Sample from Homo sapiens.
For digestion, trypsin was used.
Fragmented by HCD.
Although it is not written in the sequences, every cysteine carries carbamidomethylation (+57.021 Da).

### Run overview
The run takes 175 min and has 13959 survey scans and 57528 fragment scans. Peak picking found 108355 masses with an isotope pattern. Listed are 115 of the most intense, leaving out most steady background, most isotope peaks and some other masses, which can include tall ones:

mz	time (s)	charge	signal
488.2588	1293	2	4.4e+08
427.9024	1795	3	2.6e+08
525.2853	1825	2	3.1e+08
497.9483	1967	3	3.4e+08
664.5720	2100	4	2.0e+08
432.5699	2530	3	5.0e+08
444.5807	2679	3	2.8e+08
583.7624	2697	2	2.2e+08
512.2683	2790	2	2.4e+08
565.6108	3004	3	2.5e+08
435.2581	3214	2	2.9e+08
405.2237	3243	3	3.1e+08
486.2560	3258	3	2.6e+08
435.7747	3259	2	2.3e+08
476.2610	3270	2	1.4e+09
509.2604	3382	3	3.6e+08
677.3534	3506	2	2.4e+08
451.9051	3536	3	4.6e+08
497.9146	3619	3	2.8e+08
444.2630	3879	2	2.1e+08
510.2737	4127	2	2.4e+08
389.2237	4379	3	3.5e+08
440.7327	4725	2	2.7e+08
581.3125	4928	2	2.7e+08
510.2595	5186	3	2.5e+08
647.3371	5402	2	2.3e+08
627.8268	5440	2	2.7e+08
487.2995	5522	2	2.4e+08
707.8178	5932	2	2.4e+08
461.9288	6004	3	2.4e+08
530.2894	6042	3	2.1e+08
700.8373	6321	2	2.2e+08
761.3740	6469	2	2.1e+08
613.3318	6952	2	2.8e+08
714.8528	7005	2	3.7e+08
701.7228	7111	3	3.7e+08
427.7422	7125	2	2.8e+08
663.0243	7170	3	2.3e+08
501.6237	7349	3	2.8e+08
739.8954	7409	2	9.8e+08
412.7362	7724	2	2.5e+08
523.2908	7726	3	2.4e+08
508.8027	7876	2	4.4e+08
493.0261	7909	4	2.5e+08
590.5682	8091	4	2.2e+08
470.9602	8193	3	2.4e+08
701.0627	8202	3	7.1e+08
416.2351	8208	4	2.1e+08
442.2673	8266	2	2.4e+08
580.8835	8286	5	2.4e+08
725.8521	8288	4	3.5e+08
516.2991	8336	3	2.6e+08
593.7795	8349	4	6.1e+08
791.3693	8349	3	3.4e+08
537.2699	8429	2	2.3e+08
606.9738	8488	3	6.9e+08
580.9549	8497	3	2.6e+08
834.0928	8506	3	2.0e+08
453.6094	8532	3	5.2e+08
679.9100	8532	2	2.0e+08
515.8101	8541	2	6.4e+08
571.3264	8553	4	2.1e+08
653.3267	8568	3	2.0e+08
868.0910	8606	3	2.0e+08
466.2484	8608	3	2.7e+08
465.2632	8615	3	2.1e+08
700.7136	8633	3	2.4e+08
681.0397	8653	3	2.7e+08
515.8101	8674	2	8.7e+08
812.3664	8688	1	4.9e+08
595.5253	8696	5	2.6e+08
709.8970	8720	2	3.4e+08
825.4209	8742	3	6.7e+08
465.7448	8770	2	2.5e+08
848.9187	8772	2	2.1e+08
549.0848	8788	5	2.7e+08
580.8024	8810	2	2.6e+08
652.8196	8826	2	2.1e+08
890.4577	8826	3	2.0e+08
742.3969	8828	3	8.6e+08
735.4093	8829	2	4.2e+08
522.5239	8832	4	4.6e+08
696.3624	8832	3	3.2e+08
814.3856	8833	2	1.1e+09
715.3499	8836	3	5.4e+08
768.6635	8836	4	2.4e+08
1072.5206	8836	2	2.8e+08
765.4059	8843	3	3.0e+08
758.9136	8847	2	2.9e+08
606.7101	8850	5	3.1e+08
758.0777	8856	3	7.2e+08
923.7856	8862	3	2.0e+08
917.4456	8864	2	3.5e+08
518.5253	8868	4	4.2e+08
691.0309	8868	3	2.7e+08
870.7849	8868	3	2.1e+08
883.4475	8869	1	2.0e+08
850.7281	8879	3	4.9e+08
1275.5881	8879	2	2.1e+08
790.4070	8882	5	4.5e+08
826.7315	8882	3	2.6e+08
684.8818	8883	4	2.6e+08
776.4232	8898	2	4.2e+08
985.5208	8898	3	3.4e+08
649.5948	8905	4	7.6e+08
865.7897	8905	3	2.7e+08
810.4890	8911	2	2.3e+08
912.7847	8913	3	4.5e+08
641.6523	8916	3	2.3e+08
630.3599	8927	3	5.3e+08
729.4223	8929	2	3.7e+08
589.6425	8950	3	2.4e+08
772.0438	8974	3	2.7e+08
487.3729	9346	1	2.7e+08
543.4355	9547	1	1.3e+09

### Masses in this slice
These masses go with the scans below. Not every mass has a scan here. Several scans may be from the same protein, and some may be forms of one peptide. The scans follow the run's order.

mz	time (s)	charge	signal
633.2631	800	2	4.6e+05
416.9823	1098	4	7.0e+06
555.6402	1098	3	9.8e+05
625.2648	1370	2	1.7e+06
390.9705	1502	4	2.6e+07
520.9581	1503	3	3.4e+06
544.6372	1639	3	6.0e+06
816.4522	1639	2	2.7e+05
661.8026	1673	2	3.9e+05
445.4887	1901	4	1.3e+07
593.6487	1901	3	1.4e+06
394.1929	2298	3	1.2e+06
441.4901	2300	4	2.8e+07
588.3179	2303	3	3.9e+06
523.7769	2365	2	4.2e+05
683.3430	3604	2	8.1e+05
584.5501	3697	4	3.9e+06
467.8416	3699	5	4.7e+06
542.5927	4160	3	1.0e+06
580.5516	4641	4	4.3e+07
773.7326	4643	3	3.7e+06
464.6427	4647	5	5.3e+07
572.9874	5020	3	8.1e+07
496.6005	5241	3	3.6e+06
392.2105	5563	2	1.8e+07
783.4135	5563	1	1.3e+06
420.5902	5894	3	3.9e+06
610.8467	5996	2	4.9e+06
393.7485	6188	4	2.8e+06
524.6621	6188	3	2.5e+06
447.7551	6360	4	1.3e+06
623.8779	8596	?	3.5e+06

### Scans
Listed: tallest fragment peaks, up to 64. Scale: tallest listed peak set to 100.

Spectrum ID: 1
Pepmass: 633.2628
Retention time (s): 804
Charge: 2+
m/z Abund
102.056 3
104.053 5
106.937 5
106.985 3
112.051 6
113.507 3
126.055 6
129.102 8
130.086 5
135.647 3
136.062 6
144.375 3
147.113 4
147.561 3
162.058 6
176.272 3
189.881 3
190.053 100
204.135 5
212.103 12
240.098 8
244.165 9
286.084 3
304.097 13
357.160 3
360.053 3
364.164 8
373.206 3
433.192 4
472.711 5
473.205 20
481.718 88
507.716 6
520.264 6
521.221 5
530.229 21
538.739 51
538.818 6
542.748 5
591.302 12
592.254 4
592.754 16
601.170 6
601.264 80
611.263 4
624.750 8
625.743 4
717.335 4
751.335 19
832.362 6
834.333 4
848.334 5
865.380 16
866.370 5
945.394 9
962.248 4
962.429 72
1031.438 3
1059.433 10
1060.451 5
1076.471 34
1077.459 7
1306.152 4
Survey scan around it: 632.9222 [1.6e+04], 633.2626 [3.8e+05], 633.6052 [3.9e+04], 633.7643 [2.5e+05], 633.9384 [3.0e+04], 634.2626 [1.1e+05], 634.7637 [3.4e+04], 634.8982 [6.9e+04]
Candidates, best first: {"[Acetyl]-M[Oxidation]NPNCARCGK": "99%"}
Fragment annotation: 104.053 -> immonium M, 129.102 -> y_1-H2O, 130.086 -> y_1-NH3, 147.113 -> y_1, 162.058 -> a_1, 190.053 -> b_1, 204.135 -> y_2, 212.103 -> int(NP), 240.098 -> b_2-CH4SO, 286.084 -> b_2-H2O, 304.097 -> b_2, 364.164 -> y_3, 433.192 -> y_7^2, 473.205 -> y_8-NH3^2, 481.718 -> y_8^2, 520.264 -> y_4, 530.229 -> y_9-NH3^2, 538.739 -> y_9^2, 591.302 -> y_5, 601.264 -> parent-CH4SO^2, 624.750 -> parent-NH3^2, 751.335 -> y_6, 865.380 -> y_7, 945.394 -> y_8-NH3, 962.429 -> y_8, 1076.471 -> y_9

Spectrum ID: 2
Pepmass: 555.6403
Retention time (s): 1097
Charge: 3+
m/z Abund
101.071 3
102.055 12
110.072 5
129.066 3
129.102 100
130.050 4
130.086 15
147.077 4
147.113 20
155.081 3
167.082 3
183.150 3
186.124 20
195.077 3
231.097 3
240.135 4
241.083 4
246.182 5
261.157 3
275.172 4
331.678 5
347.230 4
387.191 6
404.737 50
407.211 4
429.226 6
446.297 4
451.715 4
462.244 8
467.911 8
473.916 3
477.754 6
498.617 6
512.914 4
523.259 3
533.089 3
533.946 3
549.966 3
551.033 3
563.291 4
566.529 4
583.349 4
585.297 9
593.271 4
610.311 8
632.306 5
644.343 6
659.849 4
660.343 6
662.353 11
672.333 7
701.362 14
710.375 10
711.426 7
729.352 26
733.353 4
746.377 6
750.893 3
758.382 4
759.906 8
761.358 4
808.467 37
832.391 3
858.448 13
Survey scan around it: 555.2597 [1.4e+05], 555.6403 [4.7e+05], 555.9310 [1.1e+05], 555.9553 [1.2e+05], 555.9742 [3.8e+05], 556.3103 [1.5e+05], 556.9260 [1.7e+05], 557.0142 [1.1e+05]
Candidates, best first: {"VAREESGKPGAHVTVK": "99%"}
Fragment annotation: 101.071 -> int(GA-CO), 102.055 -> immonium E, 110.072 -> immonium H, 129.066 -> int(GA), 129.102 -> y_1-H2O, 130.086 -> y_1-NH3, 147.113 -> y_1, 155.081 -> int(PG), 186.124 -> int(GK), 246.182 -> y_2, 347.230 -> y_3, 404.737 -> y_8^2, 429.226 -> b_8^2, 446.297 -> y_4, 462.244 -> int(PGAHV), 477.754 -> b_9^2, 549.966 -> parent-NH3^3, 563.291 -> int(PGAHVT), 583.349 -> y_5, 585.297 -> b_5, 610.311 -> b_12^2, 659.849 -> b_13^2, 672.333 -> b_6, 701.362 -> b_14-H2O^2, 710.375 -> b_14^2, 711.426 -> y_7, 729.352 -> b_7, 750.893 -> b_15-H2O^2, 759.906 -> b_15^2, 808.467 -> y_8

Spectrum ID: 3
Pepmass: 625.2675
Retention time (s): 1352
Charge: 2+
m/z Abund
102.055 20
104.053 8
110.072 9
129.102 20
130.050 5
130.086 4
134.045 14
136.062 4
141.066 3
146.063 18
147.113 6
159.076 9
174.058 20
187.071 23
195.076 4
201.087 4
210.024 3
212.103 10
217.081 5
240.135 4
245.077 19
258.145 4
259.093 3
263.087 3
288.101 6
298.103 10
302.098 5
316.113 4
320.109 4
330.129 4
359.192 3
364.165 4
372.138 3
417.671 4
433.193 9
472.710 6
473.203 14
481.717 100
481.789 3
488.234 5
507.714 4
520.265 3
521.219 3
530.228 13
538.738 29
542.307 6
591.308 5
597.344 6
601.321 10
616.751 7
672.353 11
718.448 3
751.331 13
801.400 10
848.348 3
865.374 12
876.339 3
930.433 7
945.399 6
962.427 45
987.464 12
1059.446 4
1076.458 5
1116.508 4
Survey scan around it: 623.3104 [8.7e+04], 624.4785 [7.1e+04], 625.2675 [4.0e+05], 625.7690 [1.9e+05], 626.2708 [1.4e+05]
Relative to scan 1, this peptide measures about 15.99 Da lighter. The peaks in common include scan 1's y_4, y_5, y_6, y_7, y_7^2, y_8, y_8^2 and y_9^2. Moved by the same mass: scan 1's b_1 to 174.058, b_2 to 288.101.
Candidates, best first: {"[Acetyl]-MNPNCARCGK": "99%"}
Fragment annotation: 104.053 -> immonium M, 129.102 -> y_1-H2O, 130.086 -> y_1-NH3, 146.063 -> a_1, 147.113 -> y_1, 174.058 -> b_1, 212.103 -> int(NP), 288.101 -> b_2, 364.165 -> y_3, 433.193 -> y_7^2, 473.203 -> y_8-NH3^2, 481.717 -> y_8^2, 520.265 -> y_4, 530.228 -> y_9-NH3^2, 538.738 -> y_9^2, 591.308 -> y_5, 616.751 -> parent-NH3^2, 751.331 -> y_6, 848.348 -> y_7-NH3, 865.374 -> y_7, 945.399 -> y_8-NH3, 962.427 -> y_8, 1059.446 -> y_9-NH3

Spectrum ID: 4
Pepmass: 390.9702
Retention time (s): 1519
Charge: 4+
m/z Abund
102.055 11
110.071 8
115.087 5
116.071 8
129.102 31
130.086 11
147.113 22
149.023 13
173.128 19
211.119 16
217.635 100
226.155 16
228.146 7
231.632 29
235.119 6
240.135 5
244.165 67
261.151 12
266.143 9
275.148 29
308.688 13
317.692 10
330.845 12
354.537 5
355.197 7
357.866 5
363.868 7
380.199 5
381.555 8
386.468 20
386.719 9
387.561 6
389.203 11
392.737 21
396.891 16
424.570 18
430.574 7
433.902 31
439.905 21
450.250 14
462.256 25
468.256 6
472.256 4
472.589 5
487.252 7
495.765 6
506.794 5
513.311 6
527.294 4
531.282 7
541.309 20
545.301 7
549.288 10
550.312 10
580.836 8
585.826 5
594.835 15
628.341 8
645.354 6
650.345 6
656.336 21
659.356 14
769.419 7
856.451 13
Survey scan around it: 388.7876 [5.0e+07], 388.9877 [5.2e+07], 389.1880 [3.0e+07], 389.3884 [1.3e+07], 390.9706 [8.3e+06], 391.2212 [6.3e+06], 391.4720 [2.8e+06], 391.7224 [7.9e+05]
Candidates, best first: {"ARPHSIDGRVVEPK": "99%"}
Fragment annotation: 102.055 -> immonium E, 110.071 -> immonium H, 129.102 -> y_1-H2O, 130.086 -> y_1-NH3, 147.113 -> y_1, 211.119 -> b_2-NH3, 226.155 -> y_2-H2O, 228.146 -> b_2, 231.632 -> b_4^2, 235.119 -> int(PH), 244.165 -> y_2, 266.143 -> b_5-H2O^2, 275.148 -> b_5^2, 330.845 -> b_9^3, 355.197 -> y_3-H2O, 363.868 -> b_10^3, 380.199 -> b_7-H2O^2, 386.468 -> parent-H2O^4, 386.719 -> parent-H2O^4 iso1, 389.203 -> b_7^2, 392.737 -> y_7^2, 396.891 -> b_11^3, 439.905 -> b_12^3, 450.250 -> y_8^2, 462.256 -> b_4, 472.256 -> b_13^3, 472.589 -> b_13^3 iso1, 487.252 -> b_9-NH3^2, 495.765 -> b_9^2, 506.794 -> y_9^2, 531.282 -> b_5-H2O, 541.309 -> y_10-H2O^2, 545.301 -> b_10^2, 549.288 -> b_5, 550.312 -> y_10^2, 585.826 -> b_11-H2O^2, 594.835 -> b_11^2, 650.345 -> b_12-H2O^2, 659.356 -> b_12^2

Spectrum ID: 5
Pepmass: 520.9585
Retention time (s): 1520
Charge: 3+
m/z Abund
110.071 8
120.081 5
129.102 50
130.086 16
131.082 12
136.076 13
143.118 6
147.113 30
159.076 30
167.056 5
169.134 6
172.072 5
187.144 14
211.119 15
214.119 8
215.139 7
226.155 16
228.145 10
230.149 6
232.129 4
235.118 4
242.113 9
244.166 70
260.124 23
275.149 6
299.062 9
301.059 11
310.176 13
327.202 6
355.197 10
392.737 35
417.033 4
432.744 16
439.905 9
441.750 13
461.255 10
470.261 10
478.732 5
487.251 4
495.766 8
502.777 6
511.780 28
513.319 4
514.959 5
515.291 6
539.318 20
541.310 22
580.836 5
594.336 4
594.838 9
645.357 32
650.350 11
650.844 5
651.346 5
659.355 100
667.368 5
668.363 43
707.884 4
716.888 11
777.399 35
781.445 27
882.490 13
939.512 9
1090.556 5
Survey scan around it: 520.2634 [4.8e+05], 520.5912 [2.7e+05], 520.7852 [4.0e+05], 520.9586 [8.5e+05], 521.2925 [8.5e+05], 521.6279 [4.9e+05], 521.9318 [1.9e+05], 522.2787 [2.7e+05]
The same neutral mass as scan 4, in a different charge state and at about the same time. Shared peaks include scan 4's b_2, b_5^2, b_9^2, b_11^2, b_12^2, y_1, y_2 and y_7^2.
Candidates, best first: {"ARPHSIDGRVVEPK": "99%"}
Fragment annotation: 110.071 -> immonium H, 129.102 -> y_1-H2O, 130.086 -> y_1-NH3, 147.113 -> y_1, 211.119 -> b_2-NH3, 226.155 -> y_2-H2O, 228.145 -> b_2, 235.118 -> int(PH), 244.166 -> y_2, 275.149 -> b_5^2, 355.197 -> y_3-H2O, 392.737 -> y_7^2, 487.251 -> b_9-NH3^2, 495.766 -> b_9^2, 514.959 -> parent-H2O^3, 515.291 -> parent-H2O^3 iso1, 594.838 -> b_11^2, 650.350 -> b_12-H2O^2, 650.844 -> b_12-NH3^2, 651.346 -> b_12-NH3^2 iso1, 659.355 -> b_12^2, 667.368 -> y_12^2, 707.884 -> b_13^2, 777.399 -> b_7

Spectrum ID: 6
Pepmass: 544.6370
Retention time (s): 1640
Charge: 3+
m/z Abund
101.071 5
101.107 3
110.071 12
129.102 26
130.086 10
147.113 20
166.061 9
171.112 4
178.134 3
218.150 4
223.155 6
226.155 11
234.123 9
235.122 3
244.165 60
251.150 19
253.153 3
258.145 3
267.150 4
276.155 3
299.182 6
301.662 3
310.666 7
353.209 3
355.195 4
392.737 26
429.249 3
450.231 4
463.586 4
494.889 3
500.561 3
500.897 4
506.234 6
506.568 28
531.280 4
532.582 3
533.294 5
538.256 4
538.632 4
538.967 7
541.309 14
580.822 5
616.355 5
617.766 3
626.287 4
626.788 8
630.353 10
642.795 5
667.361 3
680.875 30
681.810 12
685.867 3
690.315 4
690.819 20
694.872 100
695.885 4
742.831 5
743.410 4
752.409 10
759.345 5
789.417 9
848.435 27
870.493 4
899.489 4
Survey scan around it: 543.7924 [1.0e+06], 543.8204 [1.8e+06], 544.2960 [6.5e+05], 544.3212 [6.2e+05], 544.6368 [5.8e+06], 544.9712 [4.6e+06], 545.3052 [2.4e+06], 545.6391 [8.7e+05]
Relative to scan 5, the neutral mass is about 71.04 Da heavier. The peaks in common include scan 5's y_1, y_2, y_7^2 and y_12^2. Moved by the same mass, divided by the ion's charge: scan 5's b_2 to 299.182 (b_3 here), b_5^2 to 310.666 (b_6^2 here), b_7 to 848.435 (b_8 here), b_9^2 to 531.280 (b_10^2 here), b_11^2 to 630.353 (b_12^2 here).
Candidates, best first: {"AARPHSIDGRVVEPK": "99%"}
Fragment annotation: 101.107 -> immonium K, 110.071 -> immonium H, 129.102 -> y_1-H2O, 130.086 -> y_1-NH3, 147.113 -> y_1, 226.155 -> y_2-H2O, 244.165 -> y_2, 258.145 -> b_5-H2O^2, 267.150 -> b_5^2, 299.182 -> b_3, 301.662 -> b_6-H2O^2, 310.666 -> b_6^2, 355.195 -> y_3-H2O, 392.737 -> y_7^2, 531.280 -> b_10^2, 533.294 -> b_5, 538.632 -> parent-H2O^3, 538.967 -> parent-H2O^3 iso1, 580.822 -> b_11^2, 630.353 -> b_12^2, 667.361 -> y_12^2, 685.867 -> b_13-H2O^2, 694.872 -> b_13^2, 848.435 -> b_8, 899.489 -> y_8

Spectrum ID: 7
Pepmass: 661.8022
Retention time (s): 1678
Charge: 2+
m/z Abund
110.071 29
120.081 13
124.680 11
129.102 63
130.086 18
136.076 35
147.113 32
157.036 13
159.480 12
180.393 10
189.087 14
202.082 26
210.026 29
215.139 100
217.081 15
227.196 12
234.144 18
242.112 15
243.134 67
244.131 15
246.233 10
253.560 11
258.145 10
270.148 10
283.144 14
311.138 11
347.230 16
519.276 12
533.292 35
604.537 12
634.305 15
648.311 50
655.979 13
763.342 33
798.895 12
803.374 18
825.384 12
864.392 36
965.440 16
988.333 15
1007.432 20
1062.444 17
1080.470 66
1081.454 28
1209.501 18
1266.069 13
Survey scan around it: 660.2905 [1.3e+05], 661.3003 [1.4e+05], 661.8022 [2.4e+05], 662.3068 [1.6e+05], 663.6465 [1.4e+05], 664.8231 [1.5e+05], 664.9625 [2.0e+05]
Candidates, best first: {"LEDTTDDGELSK": "99%"}
Fragment annotation: 129.102 -> y_1-H2O, 130.086 -> y_1-NH3, 147.113 -> y_1, 189.087 -> int(DT-CO), 215.139 -> a_2, 217.081 -> int(DT), 234.144 -> y_2, 243.134 -> b_2, 347.230 -> y_3, 533.292 -> y_5, 648.311 -> y_6, 763.342 -> y_7, 864.392 -> y_8, 965.440 -> y_9, 1062.444 -> y_10-H2O, 1080.470 -> y_10, 1209.501 -> y_11

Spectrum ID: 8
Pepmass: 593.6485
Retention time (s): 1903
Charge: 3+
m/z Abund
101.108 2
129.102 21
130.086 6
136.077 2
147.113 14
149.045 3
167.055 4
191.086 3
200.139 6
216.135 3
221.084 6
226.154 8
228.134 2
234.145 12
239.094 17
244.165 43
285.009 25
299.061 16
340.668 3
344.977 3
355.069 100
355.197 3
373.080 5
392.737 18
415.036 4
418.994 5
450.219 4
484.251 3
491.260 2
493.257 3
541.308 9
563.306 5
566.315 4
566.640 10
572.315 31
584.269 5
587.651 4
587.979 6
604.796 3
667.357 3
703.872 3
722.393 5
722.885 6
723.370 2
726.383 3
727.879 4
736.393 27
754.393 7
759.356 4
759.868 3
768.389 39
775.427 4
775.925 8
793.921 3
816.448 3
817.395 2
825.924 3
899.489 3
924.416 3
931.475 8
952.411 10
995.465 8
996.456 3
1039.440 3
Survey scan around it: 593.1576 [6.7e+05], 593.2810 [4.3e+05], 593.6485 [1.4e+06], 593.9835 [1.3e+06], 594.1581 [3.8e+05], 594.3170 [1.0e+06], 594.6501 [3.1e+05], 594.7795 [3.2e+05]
Relative to scan 6, the neutral mass is about 147.03 Da heavier. Recurring here: that scan's y_1, y_2, y_7^2, y_8 and y_12^2. Shifted by that mass, divided by the ion's charge: scan 6's b_5^2 to 340.668 (b_6^2 here), b_8 to 995.465 (b_9 here), b_10^2 to 604.796 (b_11^2 here), b_12^2 to 703.872 (b_13^2 here), b_13^2 to 768.389 (b_14^2 here).
Candidates, best first: {"M[Oxidation]AARPHSIDGRVVEPK": "98%"}
Fragment annotation: 101.108 -> immonium K, 129.102 -> y_1-H2O, 130.086 -> y_1-NH3, 147.113 -> y_1, 191.086 -> a_2, 226.154 -> y_2-H2O, 244.165 -> y_2, 340.668 -> b_6^2, 355.197 -> y_3-H2O, 392.737 -> y_7^2, 541.308 -> y_10-H2O^2, 572.315 -> parent-CH4SO^3, 587.651 -> parent-H2O^3, 587.979 -> parent-NH3^3, 604.796 -> b_11^2, 667.357 -> y_12^2, 703.872 -> b_13^2, 759.868 -> b_14-NH3^2, 768.389 -> b_14^2, 816.448 -> y_15^2, 899.489 -> y_8, 931.475 -> b_9-CH4SO, 995.465 -> b_9

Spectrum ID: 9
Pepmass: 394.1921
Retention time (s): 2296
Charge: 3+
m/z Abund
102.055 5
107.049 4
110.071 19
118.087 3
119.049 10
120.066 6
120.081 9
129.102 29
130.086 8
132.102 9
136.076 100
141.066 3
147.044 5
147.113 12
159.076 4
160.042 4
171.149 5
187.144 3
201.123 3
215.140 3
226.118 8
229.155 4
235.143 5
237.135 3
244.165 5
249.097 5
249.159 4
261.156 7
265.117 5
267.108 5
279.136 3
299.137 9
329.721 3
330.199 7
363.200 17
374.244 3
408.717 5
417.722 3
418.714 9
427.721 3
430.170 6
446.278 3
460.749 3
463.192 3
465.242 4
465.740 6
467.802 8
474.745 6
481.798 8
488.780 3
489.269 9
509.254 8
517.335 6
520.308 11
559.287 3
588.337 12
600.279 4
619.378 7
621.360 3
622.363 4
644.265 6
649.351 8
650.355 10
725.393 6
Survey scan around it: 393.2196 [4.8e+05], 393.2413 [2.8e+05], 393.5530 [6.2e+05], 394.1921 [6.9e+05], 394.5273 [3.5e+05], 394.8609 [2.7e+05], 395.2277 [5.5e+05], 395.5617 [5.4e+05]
Candidates, best first: {"YYEHVDINK": "99%"}
Fragment annotation: 102.055 -> immonium E, 110.071 -> immonium H, 129.102 -> y_1-H2O, 130.086 -> y_1-NH3, 136.076 -> immonium Y, 147.113 -> y_1, 237.135 -> int(HV), 249.097 -> int(EH-H2O), 261.156 -> y_2, 267.108 -> int(EH), 299.137 -> a_2, 363.200 -> y_6^2, 374.244 -> y_3, 418.714 -> y_7-H2O^2, 427.721 -> y_7^2, 430.170 -> int(YEH), 465.242 -> int(HVDI), 489.269 -> y_4, 509.254 -> y_8^2, 588.337 -> y_5, 725.393 -> y_6

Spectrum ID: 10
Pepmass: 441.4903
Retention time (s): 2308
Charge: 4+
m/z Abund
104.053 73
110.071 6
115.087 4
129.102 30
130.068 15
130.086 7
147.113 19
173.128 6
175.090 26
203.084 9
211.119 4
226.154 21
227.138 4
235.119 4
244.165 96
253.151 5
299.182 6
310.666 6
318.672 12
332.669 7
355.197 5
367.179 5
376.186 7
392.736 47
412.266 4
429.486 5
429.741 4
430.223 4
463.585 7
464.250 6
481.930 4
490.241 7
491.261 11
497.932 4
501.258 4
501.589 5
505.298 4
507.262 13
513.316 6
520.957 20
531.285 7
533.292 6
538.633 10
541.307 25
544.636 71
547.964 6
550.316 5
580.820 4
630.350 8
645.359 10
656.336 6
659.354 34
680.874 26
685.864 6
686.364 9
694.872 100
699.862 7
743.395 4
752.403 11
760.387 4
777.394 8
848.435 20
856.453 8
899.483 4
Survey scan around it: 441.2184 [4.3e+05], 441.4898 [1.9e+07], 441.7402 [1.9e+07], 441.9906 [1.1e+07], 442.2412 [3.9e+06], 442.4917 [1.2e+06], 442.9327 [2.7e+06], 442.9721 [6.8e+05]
Against scan 8, this peptide measures about 15.99 Da lighter. Recurring here: that scan's y_1, y_2 and y_7^2. Moved by the same mass, divided by the ion's charge: scan 8's b_6^2 to 332.669, b_14^2 to 760.387.
Candidates, best first: {"MAARPHSIDGRVVEPK": "99%"}
Fragment annotation: 104.053 -> immonium M, 110.071 -> immonium H, 129.102 -> y_1-H2O, 130.086 -> y_1-NH3, 147.113 -> y_1, 175.090 -> a_2, 203.084 -> b_2, 226.154 -> y_2-H2O, 227.138 -> y_2-NH3, 235.119 -> int(PH), 244.165 -> y_2, 299.182 -> int(AAR), 332.669 -> b_6^2, 355.197 -> y_3-H2O, 367.179 -> b_7-H2O^2, 376.186 -> b_7^2, 392.736 -> y_7^2, 412.266 -> int(GRVV), 430.223 -> b_4, 464.250 -> b_13^3, 490.241 -> b_9^2, 507.262 -> b_14^3, 520.957 -> y_14^3, 541.307 -> y_10-H2O^2, 544.636 -> y_15^3, 760.387 -> b_14^2

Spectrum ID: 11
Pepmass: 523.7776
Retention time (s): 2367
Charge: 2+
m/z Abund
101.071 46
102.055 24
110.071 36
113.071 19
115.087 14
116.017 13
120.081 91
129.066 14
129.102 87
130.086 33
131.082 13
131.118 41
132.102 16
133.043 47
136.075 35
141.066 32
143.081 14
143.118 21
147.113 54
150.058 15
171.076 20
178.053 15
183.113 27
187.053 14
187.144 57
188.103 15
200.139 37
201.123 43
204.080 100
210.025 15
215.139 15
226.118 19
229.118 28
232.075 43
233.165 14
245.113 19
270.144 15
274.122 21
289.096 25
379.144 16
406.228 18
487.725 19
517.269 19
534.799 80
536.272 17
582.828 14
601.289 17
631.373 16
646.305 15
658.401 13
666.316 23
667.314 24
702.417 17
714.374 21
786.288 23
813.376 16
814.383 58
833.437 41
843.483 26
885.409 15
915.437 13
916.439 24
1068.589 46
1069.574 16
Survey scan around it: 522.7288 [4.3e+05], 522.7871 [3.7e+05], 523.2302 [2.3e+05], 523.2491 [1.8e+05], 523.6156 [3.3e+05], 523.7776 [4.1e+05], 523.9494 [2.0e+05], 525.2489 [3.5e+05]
Candidates, best first: {"KTQDQISNI": "40%"}
Fragment annotation: 101.071 -> immonium Q, 132.102 -> y_1, 229.118 -> y_2-NH3, 601.289 -> b_5, 714.374 -> b_6, 915.437 -> b_8

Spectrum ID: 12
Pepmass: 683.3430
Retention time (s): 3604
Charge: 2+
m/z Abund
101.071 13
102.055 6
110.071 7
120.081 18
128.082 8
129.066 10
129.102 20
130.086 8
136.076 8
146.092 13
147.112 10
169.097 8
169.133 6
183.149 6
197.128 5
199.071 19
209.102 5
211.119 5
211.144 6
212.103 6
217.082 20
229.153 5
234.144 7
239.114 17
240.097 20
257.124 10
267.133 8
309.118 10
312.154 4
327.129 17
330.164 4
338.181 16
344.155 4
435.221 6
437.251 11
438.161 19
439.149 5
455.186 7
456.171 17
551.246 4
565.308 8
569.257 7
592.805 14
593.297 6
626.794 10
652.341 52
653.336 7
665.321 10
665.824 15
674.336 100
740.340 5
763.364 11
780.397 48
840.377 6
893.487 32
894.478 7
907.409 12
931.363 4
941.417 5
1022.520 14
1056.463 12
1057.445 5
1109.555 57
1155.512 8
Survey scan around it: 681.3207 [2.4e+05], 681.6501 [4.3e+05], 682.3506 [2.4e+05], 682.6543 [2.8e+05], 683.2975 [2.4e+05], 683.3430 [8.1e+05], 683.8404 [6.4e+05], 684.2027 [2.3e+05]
Candidates, best first: {"QQSELQSQVRY": "99%"}
Fragment annotation: 101.071 -> a_1, 102.055 -> immonium E, 136.076 -> immonium Y, 199.071 -> int(SE-H2O), 217.082 -> int(SE), 239.114 -> b_2-H2O, 240.097 -> b_2-NH3, 257.124 -> b_2, 312.154 -> int(SEL-H2O), 327.129 -> b_3-NH3, 330.164 -> int(SEL), 338.181 -> y_2, 344.155 -> b_3, 437.251 -> y_3, 455.186 -> b_4-H2O, 456.171 -> b_4-NH3, 565.308 -> y_4, 569.257 -> b_5-NH3, 592.805 -> b_10^2, 652.341 -> y_5, 674.336 -> parent-H2O^2, 763.364 -> y_6-NH3, 780.397 -> y_6, 893.487 -> y_7, 1022.520 -> y_8, 1109.555 -> y_9

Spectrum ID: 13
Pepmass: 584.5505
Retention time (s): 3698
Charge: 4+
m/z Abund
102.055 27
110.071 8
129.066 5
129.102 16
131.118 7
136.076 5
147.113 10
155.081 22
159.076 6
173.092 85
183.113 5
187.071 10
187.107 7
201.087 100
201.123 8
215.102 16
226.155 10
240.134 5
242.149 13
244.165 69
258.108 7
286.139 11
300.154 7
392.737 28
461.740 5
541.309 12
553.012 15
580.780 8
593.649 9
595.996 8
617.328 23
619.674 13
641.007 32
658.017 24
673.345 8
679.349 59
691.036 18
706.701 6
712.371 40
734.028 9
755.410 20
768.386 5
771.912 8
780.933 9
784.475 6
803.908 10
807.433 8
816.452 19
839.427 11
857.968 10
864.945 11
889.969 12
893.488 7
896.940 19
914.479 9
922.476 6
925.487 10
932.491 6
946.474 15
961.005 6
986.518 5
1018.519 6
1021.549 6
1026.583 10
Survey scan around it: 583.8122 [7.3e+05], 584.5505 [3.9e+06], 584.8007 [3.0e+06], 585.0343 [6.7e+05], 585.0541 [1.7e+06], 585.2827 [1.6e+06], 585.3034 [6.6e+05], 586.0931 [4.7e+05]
Against scan 8, the neutral mass is about 556.25 Da heavier. Shared peaks include that scan's y_1, y_2, y_7^2 and y_15^2.
Candidates, best first: {"AEVDAAM[Oxidation]AARPHSIDGRVVEPK": "99%"}
Fragment annotation: 102.055 -> immonium E, 110.071 -> immonium H, 129.102 -> y_1-H2O, 147.113 -> y_1, 159.076 -> int(DA-CO), 173.092 -> a_2, 183.113 -> int(SI-H2O), 187.071 -> int(DA), 187.107 -> y_3^2, 201.087 -> b_2, 201.123 -> int(SI), 215.102 -> int(VD), 226.155 -> y_2-H2O, 244.165 -> y_2, 258.108 -> int(DAA), 286.139 -> int(VDA), 300.154 -> b_3, 392.737 -> y_7^2, 541.309 -> y_10-H2O^2, 593.649 -> y_16^3, 617.328 -> y_17^3, 641.007 -> y_18^3, 679.349 -> y_19^3, 712.371 -> y_20^3, 780.933 -> y_14^2, 816.452 -> y_15^2, 857.968 -> y_16-CH4SO^2, 889.969 -> y_16^2, 893.488 -> y_17-CH4SO^2, 925.487 -> y_17^2, 961.005 -> y_18^2, 986.518 -> y_19-CH4SO^2, 1018.519 -> y_19^2

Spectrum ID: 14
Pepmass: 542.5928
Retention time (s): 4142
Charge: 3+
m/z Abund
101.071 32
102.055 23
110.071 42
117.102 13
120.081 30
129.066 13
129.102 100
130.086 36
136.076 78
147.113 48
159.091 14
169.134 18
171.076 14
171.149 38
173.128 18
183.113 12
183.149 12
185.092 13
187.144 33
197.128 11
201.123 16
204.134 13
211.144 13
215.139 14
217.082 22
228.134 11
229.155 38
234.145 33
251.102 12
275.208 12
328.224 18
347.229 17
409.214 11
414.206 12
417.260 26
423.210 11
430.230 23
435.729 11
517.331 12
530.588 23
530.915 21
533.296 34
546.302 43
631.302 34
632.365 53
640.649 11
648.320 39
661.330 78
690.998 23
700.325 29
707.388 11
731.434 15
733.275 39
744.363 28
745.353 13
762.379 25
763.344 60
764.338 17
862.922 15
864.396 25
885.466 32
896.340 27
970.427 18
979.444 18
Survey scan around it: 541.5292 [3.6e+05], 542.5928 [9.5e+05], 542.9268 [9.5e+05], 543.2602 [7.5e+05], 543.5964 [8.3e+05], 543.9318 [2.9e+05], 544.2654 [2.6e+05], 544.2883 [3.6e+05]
Against scan 7, this peptide measures about 303.17 Da heavier. Recurring here: scan 7's y_1, y_2, y_3, y_5, y_6, y_7 and y_8. Moved by the same mass: scan 7's b_2 to 546.302 (b_4 here).
Candidates, best first: {"RFLEDTTDDGELSK": "99%"}
Fragment annotation: 102.055 -> immonium E, 120.081 -> immonium F, 129.102 -> y_1-H2O, 130.086 -> y_1-NH3, 147.113 -> y_1, 234.145 -> y_2, 347.229 -> y_3, 417.260 -> b_3, 423.210 -> b_7-H2O^2, 533.296 -> y_5, 546.302 -> b_4, 648.320 -> y_6, 661.330 -> b_5, 744.363 -> b_6-H2O, 745.353 -> b_6-NH3, 762.379 -> b_6, 763.344 -> y_7, 864.396 -> y_8

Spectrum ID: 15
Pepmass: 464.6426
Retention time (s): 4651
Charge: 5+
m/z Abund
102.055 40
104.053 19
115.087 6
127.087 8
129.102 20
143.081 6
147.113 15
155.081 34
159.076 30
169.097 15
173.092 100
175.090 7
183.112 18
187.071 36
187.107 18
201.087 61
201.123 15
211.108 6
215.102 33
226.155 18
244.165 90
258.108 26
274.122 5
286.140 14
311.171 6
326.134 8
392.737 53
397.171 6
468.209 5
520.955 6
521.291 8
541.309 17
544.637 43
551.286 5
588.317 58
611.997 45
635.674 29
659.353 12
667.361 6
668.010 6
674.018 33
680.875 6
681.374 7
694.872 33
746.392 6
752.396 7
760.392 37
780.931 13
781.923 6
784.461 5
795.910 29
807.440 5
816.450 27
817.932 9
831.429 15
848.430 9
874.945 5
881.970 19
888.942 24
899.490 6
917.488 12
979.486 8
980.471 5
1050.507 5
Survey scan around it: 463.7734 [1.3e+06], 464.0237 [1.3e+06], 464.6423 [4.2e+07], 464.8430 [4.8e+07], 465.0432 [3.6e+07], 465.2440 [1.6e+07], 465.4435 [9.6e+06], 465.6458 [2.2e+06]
Against scan 13, the neutral mass is about 16.00 Da lighter. The peaks in common include that scan's b_2, y_1, y_2, y_3^2, y_7^2, y_14^2 and y_15^2. Moved by the same mass, divided by the ion's charge: scan 13's y_16^2 to 881.970, y_16^3 to 588.317, y_17^2 to 917.488, y_17^3 to 611.997, y_18^3 to 635.674.
Candidates, best first: {"AEVDAAMAARPHSIDGRVVEPK": "99%"}
Fragment annotation: 102.055 -> immonium E, 104.053 -> immonium M, 115.087 -> int(AA-CO), 129.102 -> y_1-H2O, 143.081 -> int(AA), 147.113 -> y_1, 159.076 -> int(DA-CO), 173.092 -> a_2, 183.112 -> int(SI-H2O), 187.071 -> int(DA), 187.107 -> y_3^2, 201.087 -> b_2, 201.123 -> int(SI), 215.102 -> int(VD), 226.155 -> y_2-H2O, 244.165 -> y_2, 258.108 -> int(DAA), 274.122 -> int(AAM), 286.140 -> int(VDA), 392.737 -> y_7^2, 397.171 -> b_4-H2O, 468.209 -> b_5-H2O, 520.955 -> y_14^3, 521.291 -> y_14^3 iso1, 544.637 -> y_15^3, 588.317 -> y_16^3, 611.997 -> y_17^3, 635.674 -> y_18^3, 667.361 -> y_12^2, 674.018 -> y_19^3, 780.931 -> y_14^2, 784.461 -> y_7, 807.440 -> y_15-H2O^2, 816.450 -> y_15^2, 881.970 -> y_16^2, 899.490 -> y_8, 917.488 -> y_17^2

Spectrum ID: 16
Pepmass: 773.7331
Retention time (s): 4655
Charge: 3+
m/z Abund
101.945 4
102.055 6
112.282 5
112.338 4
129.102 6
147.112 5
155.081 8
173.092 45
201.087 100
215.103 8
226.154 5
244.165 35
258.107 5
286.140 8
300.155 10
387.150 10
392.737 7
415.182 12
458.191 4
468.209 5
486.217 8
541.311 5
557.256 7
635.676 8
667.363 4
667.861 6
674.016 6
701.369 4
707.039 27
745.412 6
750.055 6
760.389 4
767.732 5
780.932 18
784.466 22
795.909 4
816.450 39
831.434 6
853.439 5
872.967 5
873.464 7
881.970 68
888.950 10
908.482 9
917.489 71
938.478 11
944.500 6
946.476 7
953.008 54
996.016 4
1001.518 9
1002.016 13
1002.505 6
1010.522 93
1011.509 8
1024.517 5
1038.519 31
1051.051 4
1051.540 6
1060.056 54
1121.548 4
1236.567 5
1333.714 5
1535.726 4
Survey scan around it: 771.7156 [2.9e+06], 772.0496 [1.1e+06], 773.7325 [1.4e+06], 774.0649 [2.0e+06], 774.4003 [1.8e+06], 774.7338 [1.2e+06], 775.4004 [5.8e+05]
Same neutral mass as scan 15, in a different charge state and at about the same time. Recurring here: scan 15's y_7, y_7^2, y_12^2, y_14^2, y_15^2, y_16^2, y_17^2 and y_19^3.
Candidates, best first: {"AEVDAAMAARPHSIDGRVVEPK": "99%"}
Fragment annotation: 102.055 -> immonium E, 129.102 -> y_1-H2O, 147.112 -> y_1, 173.092 -> a_2, 201.087 -> b_2, 215.103 -> int(VD), 226.154 -> y_2-H2O, 244.165 -> y_2, 258.107 -> int(DAA), 286.140 -> int(VDA), 300.155 -> b_3, 392.737 -> y_7^2, 415.182 -> b_4, 468.209 -> b_5-H2O, 486.217 -> b_5, 557.256 -> b_6, 667.363 -> y_12^2, 667.861 -> y_12^2 iso1, 674.016 -> y_19^3, 707.039 -> y_20^3, 745.412 -> y_13^2, 750.055 -> y_21^3, 767.732 -> parent-H2O^3, 780.932 -> y_14^2, 784.466 -> y_7, 816.450 -> y_15^2, 872.967 -> y_16-H2O^2, 873.464 -> y_16-NH3^2, 881.970 -> y_16^2, 908.482 -> y_17-H2O^2, 917.489 -> y_17^2, 944.500 -> y_18-NH3^2, 953.008 -> y_18^2, 1001.518 -> y_19-H2O^2, 1002.016 -> y_19-NH3^2, 1010.522 -> y_19^2, 1038.519 -> b_20^2, 1051.051 -> y_20-H2O^2, 1051.540 -> y_20-NH3^2, 1060.056 -> y_20^2, 1333.714 -> y_12, 1535.726 -> b_15

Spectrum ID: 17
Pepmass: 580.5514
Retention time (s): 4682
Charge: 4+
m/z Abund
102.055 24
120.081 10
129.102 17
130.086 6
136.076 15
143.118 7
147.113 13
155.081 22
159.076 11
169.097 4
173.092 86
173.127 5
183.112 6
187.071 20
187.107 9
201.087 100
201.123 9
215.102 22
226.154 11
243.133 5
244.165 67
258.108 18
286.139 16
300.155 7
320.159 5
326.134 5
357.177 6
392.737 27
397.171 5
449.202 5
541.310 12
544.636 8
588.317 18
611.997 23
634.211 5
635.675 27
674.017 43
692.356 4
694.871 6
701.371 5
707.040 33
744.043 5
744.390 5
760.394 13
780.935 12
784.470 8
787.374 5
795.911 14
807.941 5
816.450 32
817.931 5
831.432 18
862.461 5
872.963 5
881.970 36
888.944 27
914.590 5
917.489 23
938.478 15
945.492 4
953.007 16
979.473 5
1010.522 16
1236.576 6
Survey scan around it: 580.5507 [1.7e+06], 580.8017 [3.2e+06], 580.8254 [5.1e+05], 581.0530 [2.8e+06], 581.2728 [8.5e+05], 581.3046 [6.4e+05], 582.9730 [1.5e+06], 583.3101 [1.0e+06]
Same neutral mass as scan 15, in a different charge state. The peaks in common include scan 15's y_15^2, y_15^3, y_16^2, y_16^3, y_17^2, y_17^3, y_18^3 and y_19^3.
Candidates, best first: {"AEVDAAMAARPHSIDGRVVEPK": "99%"}
Fragment annotation: 102.055 -> immonium E, 129.102 -> y_1-H2O, 130.086 -> y_1-NH3, 147.113 -> y_1, 159.076 -> int(DA-CO), 173.092 -> a_2, 173.127 -> int(SI-CO), 183.112 -> int(SI-H2O), 187.071 -> int(DA), 187.107 -> y_3^2, 201.087 -> b_2, 201.123 -> int(SI), 215.102 -> int(VD), 226.154 -> y_2-H2O, 244.165 -> y_2, 258.108 -> int(DAA), 286.139 -> int(VDA), 300.155 -> b_3, 357.177 -> int(VDAA), 392.737 -> y_7^2, 397.171 -> b_4-H2O, 544.636 -> y_15^3, 588.317 -> y_16^3, 611.997 -> y_17^3, 635.675 -> y_18^3, 674.017 -> y_19^3, 707.040 -> y_20^3, 780.935 -> y_14^2, 784.470 -> y_7, 807.941 -> y_15-NH3^2, 816.450 -> y_15^2, 872.963 -> y_16-H2O^2, 881.970 -> y_16^2, 917.489 -> y_17^2, 953.007 -> y_18^2, 1010.522 -> y_19^2

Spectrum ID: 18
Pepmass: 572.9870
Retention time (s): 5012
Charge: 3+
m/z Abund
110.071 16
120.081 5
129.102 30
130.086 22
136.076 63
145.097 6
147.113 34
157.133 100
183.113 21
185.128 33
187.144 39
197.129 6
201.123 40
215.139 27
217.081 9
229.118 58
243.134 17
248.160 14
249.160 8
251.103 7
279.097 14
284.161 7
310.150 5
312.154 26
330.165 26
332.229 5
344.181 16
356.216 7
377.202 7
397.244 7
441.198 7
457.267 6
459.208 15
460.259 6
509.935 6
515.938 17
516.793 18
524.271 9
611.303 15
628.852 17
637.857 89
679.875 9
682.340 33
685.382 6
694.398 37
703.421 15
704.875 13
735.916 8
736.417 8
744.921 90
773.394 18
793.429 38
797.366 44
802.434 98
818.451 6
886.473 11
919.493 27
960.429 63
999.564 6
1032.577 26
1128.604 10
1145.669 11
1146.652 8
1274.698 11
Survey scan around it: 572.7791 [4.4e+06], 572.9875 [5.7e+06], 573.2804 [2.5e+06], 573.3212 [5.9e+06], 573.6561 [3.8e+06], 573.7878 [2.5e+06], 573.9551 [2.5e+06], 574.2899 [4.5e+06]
Candidates, best first: {"IDTIEIITDRQSGKK": "99%"}
Fragment annotation: 129.102 -> y_1-H2O, 130.086 -> y_1-NH3, 147.113 -> y_1, 187.144 -> int(TI-CO), 197.129 -> int(TI-H2O), 201.123 -> a_2, 215.139 -> int(TI), 217.081 -> int(DT), 229.118 -> b_2, 243.134 -> int(IE), 312.154 -> b_3-H2O, 330.165 -> b_3, 332.229 -> y_3, 344.181 -> int(TIE), 356.216 -> int(IEI), 457.267 -> int(TIEI), 459.208 -> int(DTIE), 516.793 -> y_9^2, 628.852 -> y_11-H2O^2, 637.857 -> y_11^2, 685.382 -> b_6, 694.398 -> y_12^2, 703.421 -> y_6, 735.916 -> y_13-H2O^2, 736.417 -> y_13-H2O^2 iso1, 744.921 -> y_13^2, 793.429 -> y_14-H2O^2, 802.434 -> y_14^2, 818.451 -> y_7, 919.493 -> y_8, 1032.577 -> y_9, 1145.669 -> y_10, 1274.698 -> y_11

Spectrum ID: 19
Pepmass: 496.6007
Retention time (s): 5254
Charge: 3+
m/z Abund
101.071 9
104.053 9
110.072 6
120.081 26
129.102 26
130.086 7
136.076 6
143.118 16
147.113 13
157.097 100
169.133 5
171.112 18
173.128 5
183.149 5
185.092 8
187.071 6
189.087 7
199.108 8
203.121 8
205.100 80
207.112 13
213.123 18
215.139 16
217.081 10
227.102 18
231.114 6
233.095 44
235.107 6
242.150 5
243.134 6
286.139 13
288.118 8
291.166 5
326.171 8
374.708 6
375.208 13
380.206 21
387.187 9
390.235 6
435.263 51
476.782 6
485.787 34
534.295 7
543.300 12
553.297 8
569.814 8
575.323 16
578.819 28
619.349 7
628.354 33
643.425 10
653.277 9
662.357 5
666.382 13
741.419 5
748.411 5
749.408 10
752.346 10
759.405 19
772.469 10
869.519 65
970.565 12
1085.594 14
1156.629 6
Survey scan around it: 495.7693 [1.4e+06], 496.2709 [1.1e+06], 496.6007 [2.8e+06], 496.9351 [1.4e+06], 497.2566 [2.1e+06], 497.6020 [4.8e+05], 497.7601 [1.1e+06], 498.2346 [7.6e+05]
Candidates, best first: {"TMVADTPENLRLK": "99%"}
Fragment annotation: 104.053 -> immonium M, 129.102 -> y_1-H2O, 130.086 -> y_1-NH3, 143.118 -> int(VA-CO), 147.113 -> y_1, 171.112 -> int(VA), 187.071 -> int(AD), 189.087 -> int(DT-CO), 199.108 -> int(TP), 203.121 -> int(MV-CO), 205.100 -> a_2, 217.081 -> int(DT), 227.102 -> int(PE), 231.114 -> int(MV), 233.095 -> b_2, 286.139 -> int(VAD), 288.118 -> int(ADT), 387.187 -> int(VADT), 435.263 -> y_7^2, 476.782 -> y_8-H2O^2, 485.787 -> y_8^2, 534.295 -> y_9-H2O^2, 543.300 -> y_9^2, 569.814 -> y_10-H2O^2, 578.819 -> y_10^2, 619.349 -> y_11-H2O^2, 628.354 -> y_11^2, 643.425 -> y_5, 772.469 -> y_6, 869.519 -> y_7, 970.565 -> y_8, 1085.594 -> y_9, 1156.629 -> y_10

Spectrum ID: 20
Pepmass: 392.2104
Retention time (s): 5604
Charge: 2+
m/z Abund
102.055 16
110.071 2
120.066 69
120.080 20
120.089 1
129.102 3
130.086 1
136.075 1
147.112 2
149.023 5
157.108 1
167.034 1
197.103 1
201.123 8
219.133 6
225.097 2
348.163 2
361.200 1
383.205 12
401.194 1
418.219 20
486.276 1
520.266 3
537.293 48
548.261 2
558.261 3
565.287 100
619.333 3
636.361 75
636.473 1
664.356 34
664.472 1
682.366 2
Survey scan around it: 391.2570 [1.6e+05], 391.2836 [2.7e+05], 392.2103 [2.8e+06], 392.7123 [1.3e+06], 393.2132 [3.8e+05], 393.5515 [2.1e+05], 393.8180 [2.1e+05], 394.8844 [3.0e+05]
Candidates, best first: {"RGFGFVT": "95%"}
Fragment annotation: 102.055 -> y_1-H2O, 120.066 -> y_1, 120.080 -> immonium F, 197.103 -> b_2-NH3, 201.123 -> y_2-H2O, 219.133 -> y_2, 361.200 -> b_3, 383.205 -> parent-H2O^2, 401.194 -> b_4-NH3, 418.219 -> b_4, 537.293 -> a_5, 548.261 -> b_5-NH3, 565.287 -> b_5, 636.361 -> a_6, 664.356 -> b_6

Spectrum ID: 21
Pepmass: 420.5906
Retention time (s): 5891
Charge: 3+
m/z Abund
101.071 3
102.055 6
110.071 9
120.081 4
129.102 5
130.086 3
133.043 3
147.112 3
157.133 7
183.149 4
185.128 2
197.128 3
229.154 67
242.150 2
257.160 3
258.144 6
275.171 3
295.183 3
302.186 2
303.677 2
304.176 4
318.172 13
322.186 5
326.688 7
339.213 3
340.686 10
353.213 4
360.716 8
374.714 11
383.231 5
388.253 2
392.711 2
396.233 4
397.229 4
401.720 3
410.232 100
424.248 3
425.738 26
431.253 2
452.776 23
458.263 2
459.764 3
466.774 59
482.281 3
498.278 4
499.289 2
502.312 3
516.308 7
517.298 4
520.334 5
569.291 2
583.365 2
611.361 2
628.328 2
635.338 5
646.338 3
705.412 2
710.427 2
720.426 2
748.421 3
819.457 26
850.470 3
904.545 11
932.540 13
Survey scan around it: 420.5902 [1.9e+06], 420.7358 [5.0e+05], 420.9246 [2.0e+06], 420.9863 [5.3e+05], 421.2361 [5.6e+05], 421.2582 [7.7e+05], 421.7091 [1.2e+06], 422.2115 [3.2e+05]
Candidates, best first: {"ALHQRVNIVPI": "99%"}
Fragment annotation: 101.071 -> immonium Q, 110.071 -> immonium H, 157.133 -> a_2, 185.128 -> b_2, 197.128 -> int(VP), 229.154 -> y_2, 303.677 -> b_5^2, 304.176 -> b_3-H2O, 322.186 -> b_3, 353.213 -> b_6^2, 401.720 -> b_7-NH3^2, 410.232 -> b_7^2, 458.263 -> b_8-NH3^2, 466.774 -> b_8^2, 498.278 -> int(QRVN), 516.308 -> b_9^2, 705.412 -> b_6, 819.457 -> b_7, 904.545 -> a_8, 932.540 -> b_8

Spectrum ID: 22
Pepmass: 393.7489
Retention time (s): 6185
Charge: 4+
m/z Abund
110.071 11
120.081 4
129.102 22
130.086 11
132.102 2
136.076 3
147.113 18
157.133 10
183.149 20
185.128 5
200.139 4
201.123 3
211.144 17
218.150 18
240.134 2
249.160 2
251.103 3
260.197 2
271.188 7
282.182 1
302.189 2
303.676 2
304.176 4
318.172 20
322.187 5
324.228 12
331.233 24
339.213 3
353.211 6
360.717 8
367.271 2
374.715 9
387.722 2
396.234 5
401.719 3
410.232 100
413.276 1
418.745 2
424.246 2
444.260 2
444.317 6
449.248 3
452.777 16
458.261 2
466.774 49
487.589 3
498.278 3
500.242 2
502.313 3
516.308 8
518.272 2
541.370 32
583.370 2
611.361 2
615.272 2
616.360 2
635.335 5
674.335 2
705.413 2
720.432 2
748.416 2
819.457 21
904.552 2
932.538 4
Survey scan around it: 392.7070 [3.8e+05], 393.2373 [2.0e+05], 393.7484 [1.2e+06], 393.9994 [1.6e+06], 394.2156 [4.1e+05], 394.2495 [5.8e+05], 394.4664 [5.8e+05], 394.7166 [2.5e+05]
Relative to scan 21, the neutral mass is about 312.22 Da heavier. The peaks in common include scan 21's b_5^2, b_6, b_6^2, b_7, b_7^2, b_8, b_8^2 and b_9^2. Shifted by that mass: that scan's y_2 to 541.370 (y_5 here).
Candidates, best first: {"ALHQRVNIVPILAK": "99%"}
Fragment annotation: 110.071 -> immonium H, 129.102 -> y_1-H2O, 130.086 -> y_1-NH3, 147.113 -> y_1, 157.133 -> a_2, 183.149 -> int(PI-CO), 185.128 -> b_2, 200.139 -> y_2-H2O, 201.123 -> y_2-NH3, 211.144 -> int(PI), 218.150 -> y_2, 271.188 -> y_5^2, 303.676 -> b_5^2, 304.176 -> b_3-H2O, 322.187 -> b_3, 324.228 -> int(PIL), 331.233 -> y_3, 353.211 -> b_6^2, 401.719 -> b_7-NH3^2, 410.232 -> b_7^2, 444.317 -> y_4, 458.261 -> b_8-NH3^2, 466.774 -> b_8^2, 498.278 -> int(QRVN), 516.308 -> b_9^2, 541.370 -> y_5, 705.413 -> b_6, 819.457 -> b_7, 904.552 -> a_8, 932.538 -> b_8

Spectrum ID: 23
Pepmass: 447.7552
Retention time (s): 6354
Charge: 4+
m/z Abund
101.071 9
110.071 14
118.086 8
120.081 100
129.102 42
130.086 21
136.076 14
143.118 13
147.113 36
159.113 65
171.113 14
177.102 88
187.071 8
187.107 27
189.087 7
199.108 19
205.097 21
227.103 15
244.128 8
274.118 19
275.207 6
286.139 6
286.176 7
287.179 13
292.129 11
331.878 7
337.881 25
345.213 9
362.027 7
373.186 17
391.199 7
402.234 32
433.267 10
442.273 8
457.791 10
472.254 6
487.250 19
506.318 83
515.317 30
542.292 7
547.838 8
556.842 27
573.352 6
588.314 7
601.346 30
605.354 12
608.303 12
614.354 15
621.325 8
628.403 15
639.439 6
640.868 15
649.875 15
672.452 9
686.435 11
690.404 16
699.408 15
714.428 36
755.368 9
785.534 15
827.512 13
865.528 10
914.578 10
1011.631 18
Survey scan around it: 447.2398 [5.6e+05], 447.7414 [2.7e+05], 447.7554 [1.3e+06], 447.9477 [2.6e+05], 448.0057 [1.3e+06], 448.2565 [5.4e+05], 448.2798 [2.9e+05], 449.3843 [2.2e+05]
Candidates, best first: {"GFSVVADTPELQRIKK": "99%"}
Fragment annotation: 101.071 -> immonium Q, 120.081 -> immonium F, 129.102 -> y_1-H2O, 130.086 -> y_1-NH3, 143.118 -> int(VA-CO), 147.113 -> y_1, 159.113 -> int(SV-CO), 171.113 -> int(VA), 177.102 -> a_2, 187.071 -> int(AD), 187.107 -> int(SV), 199.108 -> int(TP), 205.097 -> b_2, 227.103 -> int(PE), 274.118 -> b_3-H2O, 275.207 -> y_2, 286.139 -> int(VAD), 286.176 -> int(SVV), 292.129 -> b_3, 337.881 -> y_8^3, 373.186 -> b_4-H2O, 391.199 -> b_4, 457.791 -> y_7^2, 472.254 -> b_5-H2O, 506.318 -> y_8^2, 547.838 -> y_9-H2O^2, 556.842 -> y_9^2, 605.354 -> y_10-H2O^2, 614.354 -> y_10^2, 640.868 -> y_11-H2O^2, 649.875 -> y_11^2, 672.452 -> y_5, 690.404 -> y_12-H2O^2, 699.408 -> y_12^2, 785.534 -> y_6, 914.578 -> y_7, 1011.631 -> y_8

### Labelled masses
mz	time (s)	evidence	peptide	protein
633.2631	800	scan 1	[Acetyl]-M[Oxidation]NPNCARCGK	LASP1
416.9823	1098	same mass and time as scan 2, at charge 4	VAREESGKPGAHVTVK	HNRNPA2B1
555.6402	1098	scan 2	VAREESGKPGAHVTVK	HNRNPA2B1
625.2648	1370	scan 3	[Acetyl]-MNPNCARCGK	LASP1
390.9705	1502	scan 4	ARPHSIDGRVVEPK	HNRNPA2B1
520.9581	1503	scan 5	ARPHSIDGRVVEPK	HNRNPA2B1
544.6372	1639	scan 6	AARPHSIDGRVVEPK	HNRNPA2B1
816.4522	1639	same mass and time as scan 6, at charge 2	AARPHSIDGRVVEPK	HNRNPA2B1
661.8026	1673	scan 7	LEDTTDDGELSK	SEPTIN4
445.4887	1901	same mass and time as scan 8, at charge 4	M[Oxidation]AARPHSIDGRVVEPK	HNRNPA2B1
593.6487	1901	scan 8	M[Oxidation]AARPHSIDGRVVEPK	HNRNPA2B1
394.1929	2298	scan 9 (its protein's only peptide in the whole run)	YYEHVDINK	AP4S1 (rests on one peptide)
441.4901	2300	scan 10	MAARPHSIDGRVVEPK	HNRNPA2B1
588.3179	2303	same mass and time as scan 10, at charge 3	MAARPHSIDGRVVEPK	HNRNPA2B1
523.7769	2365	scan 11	KTQDQISNI (only a guess)	LASP1, if the peptide is right
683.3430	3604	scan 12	QQSELQSQVRY	LASP1
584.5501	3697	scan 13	AEVDAAM[Oxidation]AARPHSIDGRVVEPK	HNRNPA2B1
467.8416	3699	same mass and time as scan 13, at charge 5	AEVDAAM[Oxidation]AARPHSIDGRVVEPK	HNRNPA2B1
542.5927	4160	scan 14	RFLEDTTDDGELSK	SEPTIN4
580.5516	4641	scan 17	AEVDAAMAARPHSIDGRVVEPK	HNRNPA2B1
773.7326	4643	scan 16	AEVDAAMAARPHSIDGRVVEPK	HNRNPA2B1
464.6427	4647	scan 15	AEVDAAMAARPHSIDGRVVEPK	HNRNPA2B1
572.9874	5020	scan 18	IDTIEIITDRQSGKK	HNRNPA2B1
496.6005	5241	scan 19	TMVADTPENLRLK	LASP1
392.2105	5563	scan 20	RGFGFVT	HNRNPA2B1 (or a close relative)
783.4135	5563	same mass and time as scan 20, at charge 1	RGFGFVT	HNRNPA2B1 (or a close relative)
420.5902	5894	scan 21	ALHQRVNIVPI	SEPTIN4
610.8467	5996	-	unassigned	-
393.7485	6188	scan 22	ALHQRVNIVPILAK	SEPTIN4
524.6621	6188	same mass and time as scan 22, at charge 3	ALHQRVNIVPILAK	SEPTIN4
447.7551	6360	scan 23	GFSVVADTPELQRIKK	LASP1
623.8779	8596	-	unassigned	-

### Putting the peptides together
- Scans 1, 3, 12, 19 and 23: 4 peptides of LIM and SH3 domain protein 1 (LASP1, Q14847). These scans cover residues 1-10, 63-86 and 97-112 of its 261 residues. Scan 11 may belong here too.
- Scans 2, 4, 5, 6, 8, 10, 13, 15, 16, 17, 18 and 20: 7 peptides of Heterogeneous nuclear ribonucleoproteins A2/B1 (HNRNPA2B1, P22626). These scans cover residues 62-68, 73-94, 97-112 and 138-152 of its 353 residues. 1 of the peptides could also come from a close relative.
- Scans 7, 14, 21 and 22: 4 peptides of Septin-4 (SEPTIN4, O43236). These scans cover residues 23-36 and 277-290 of its 478 residues.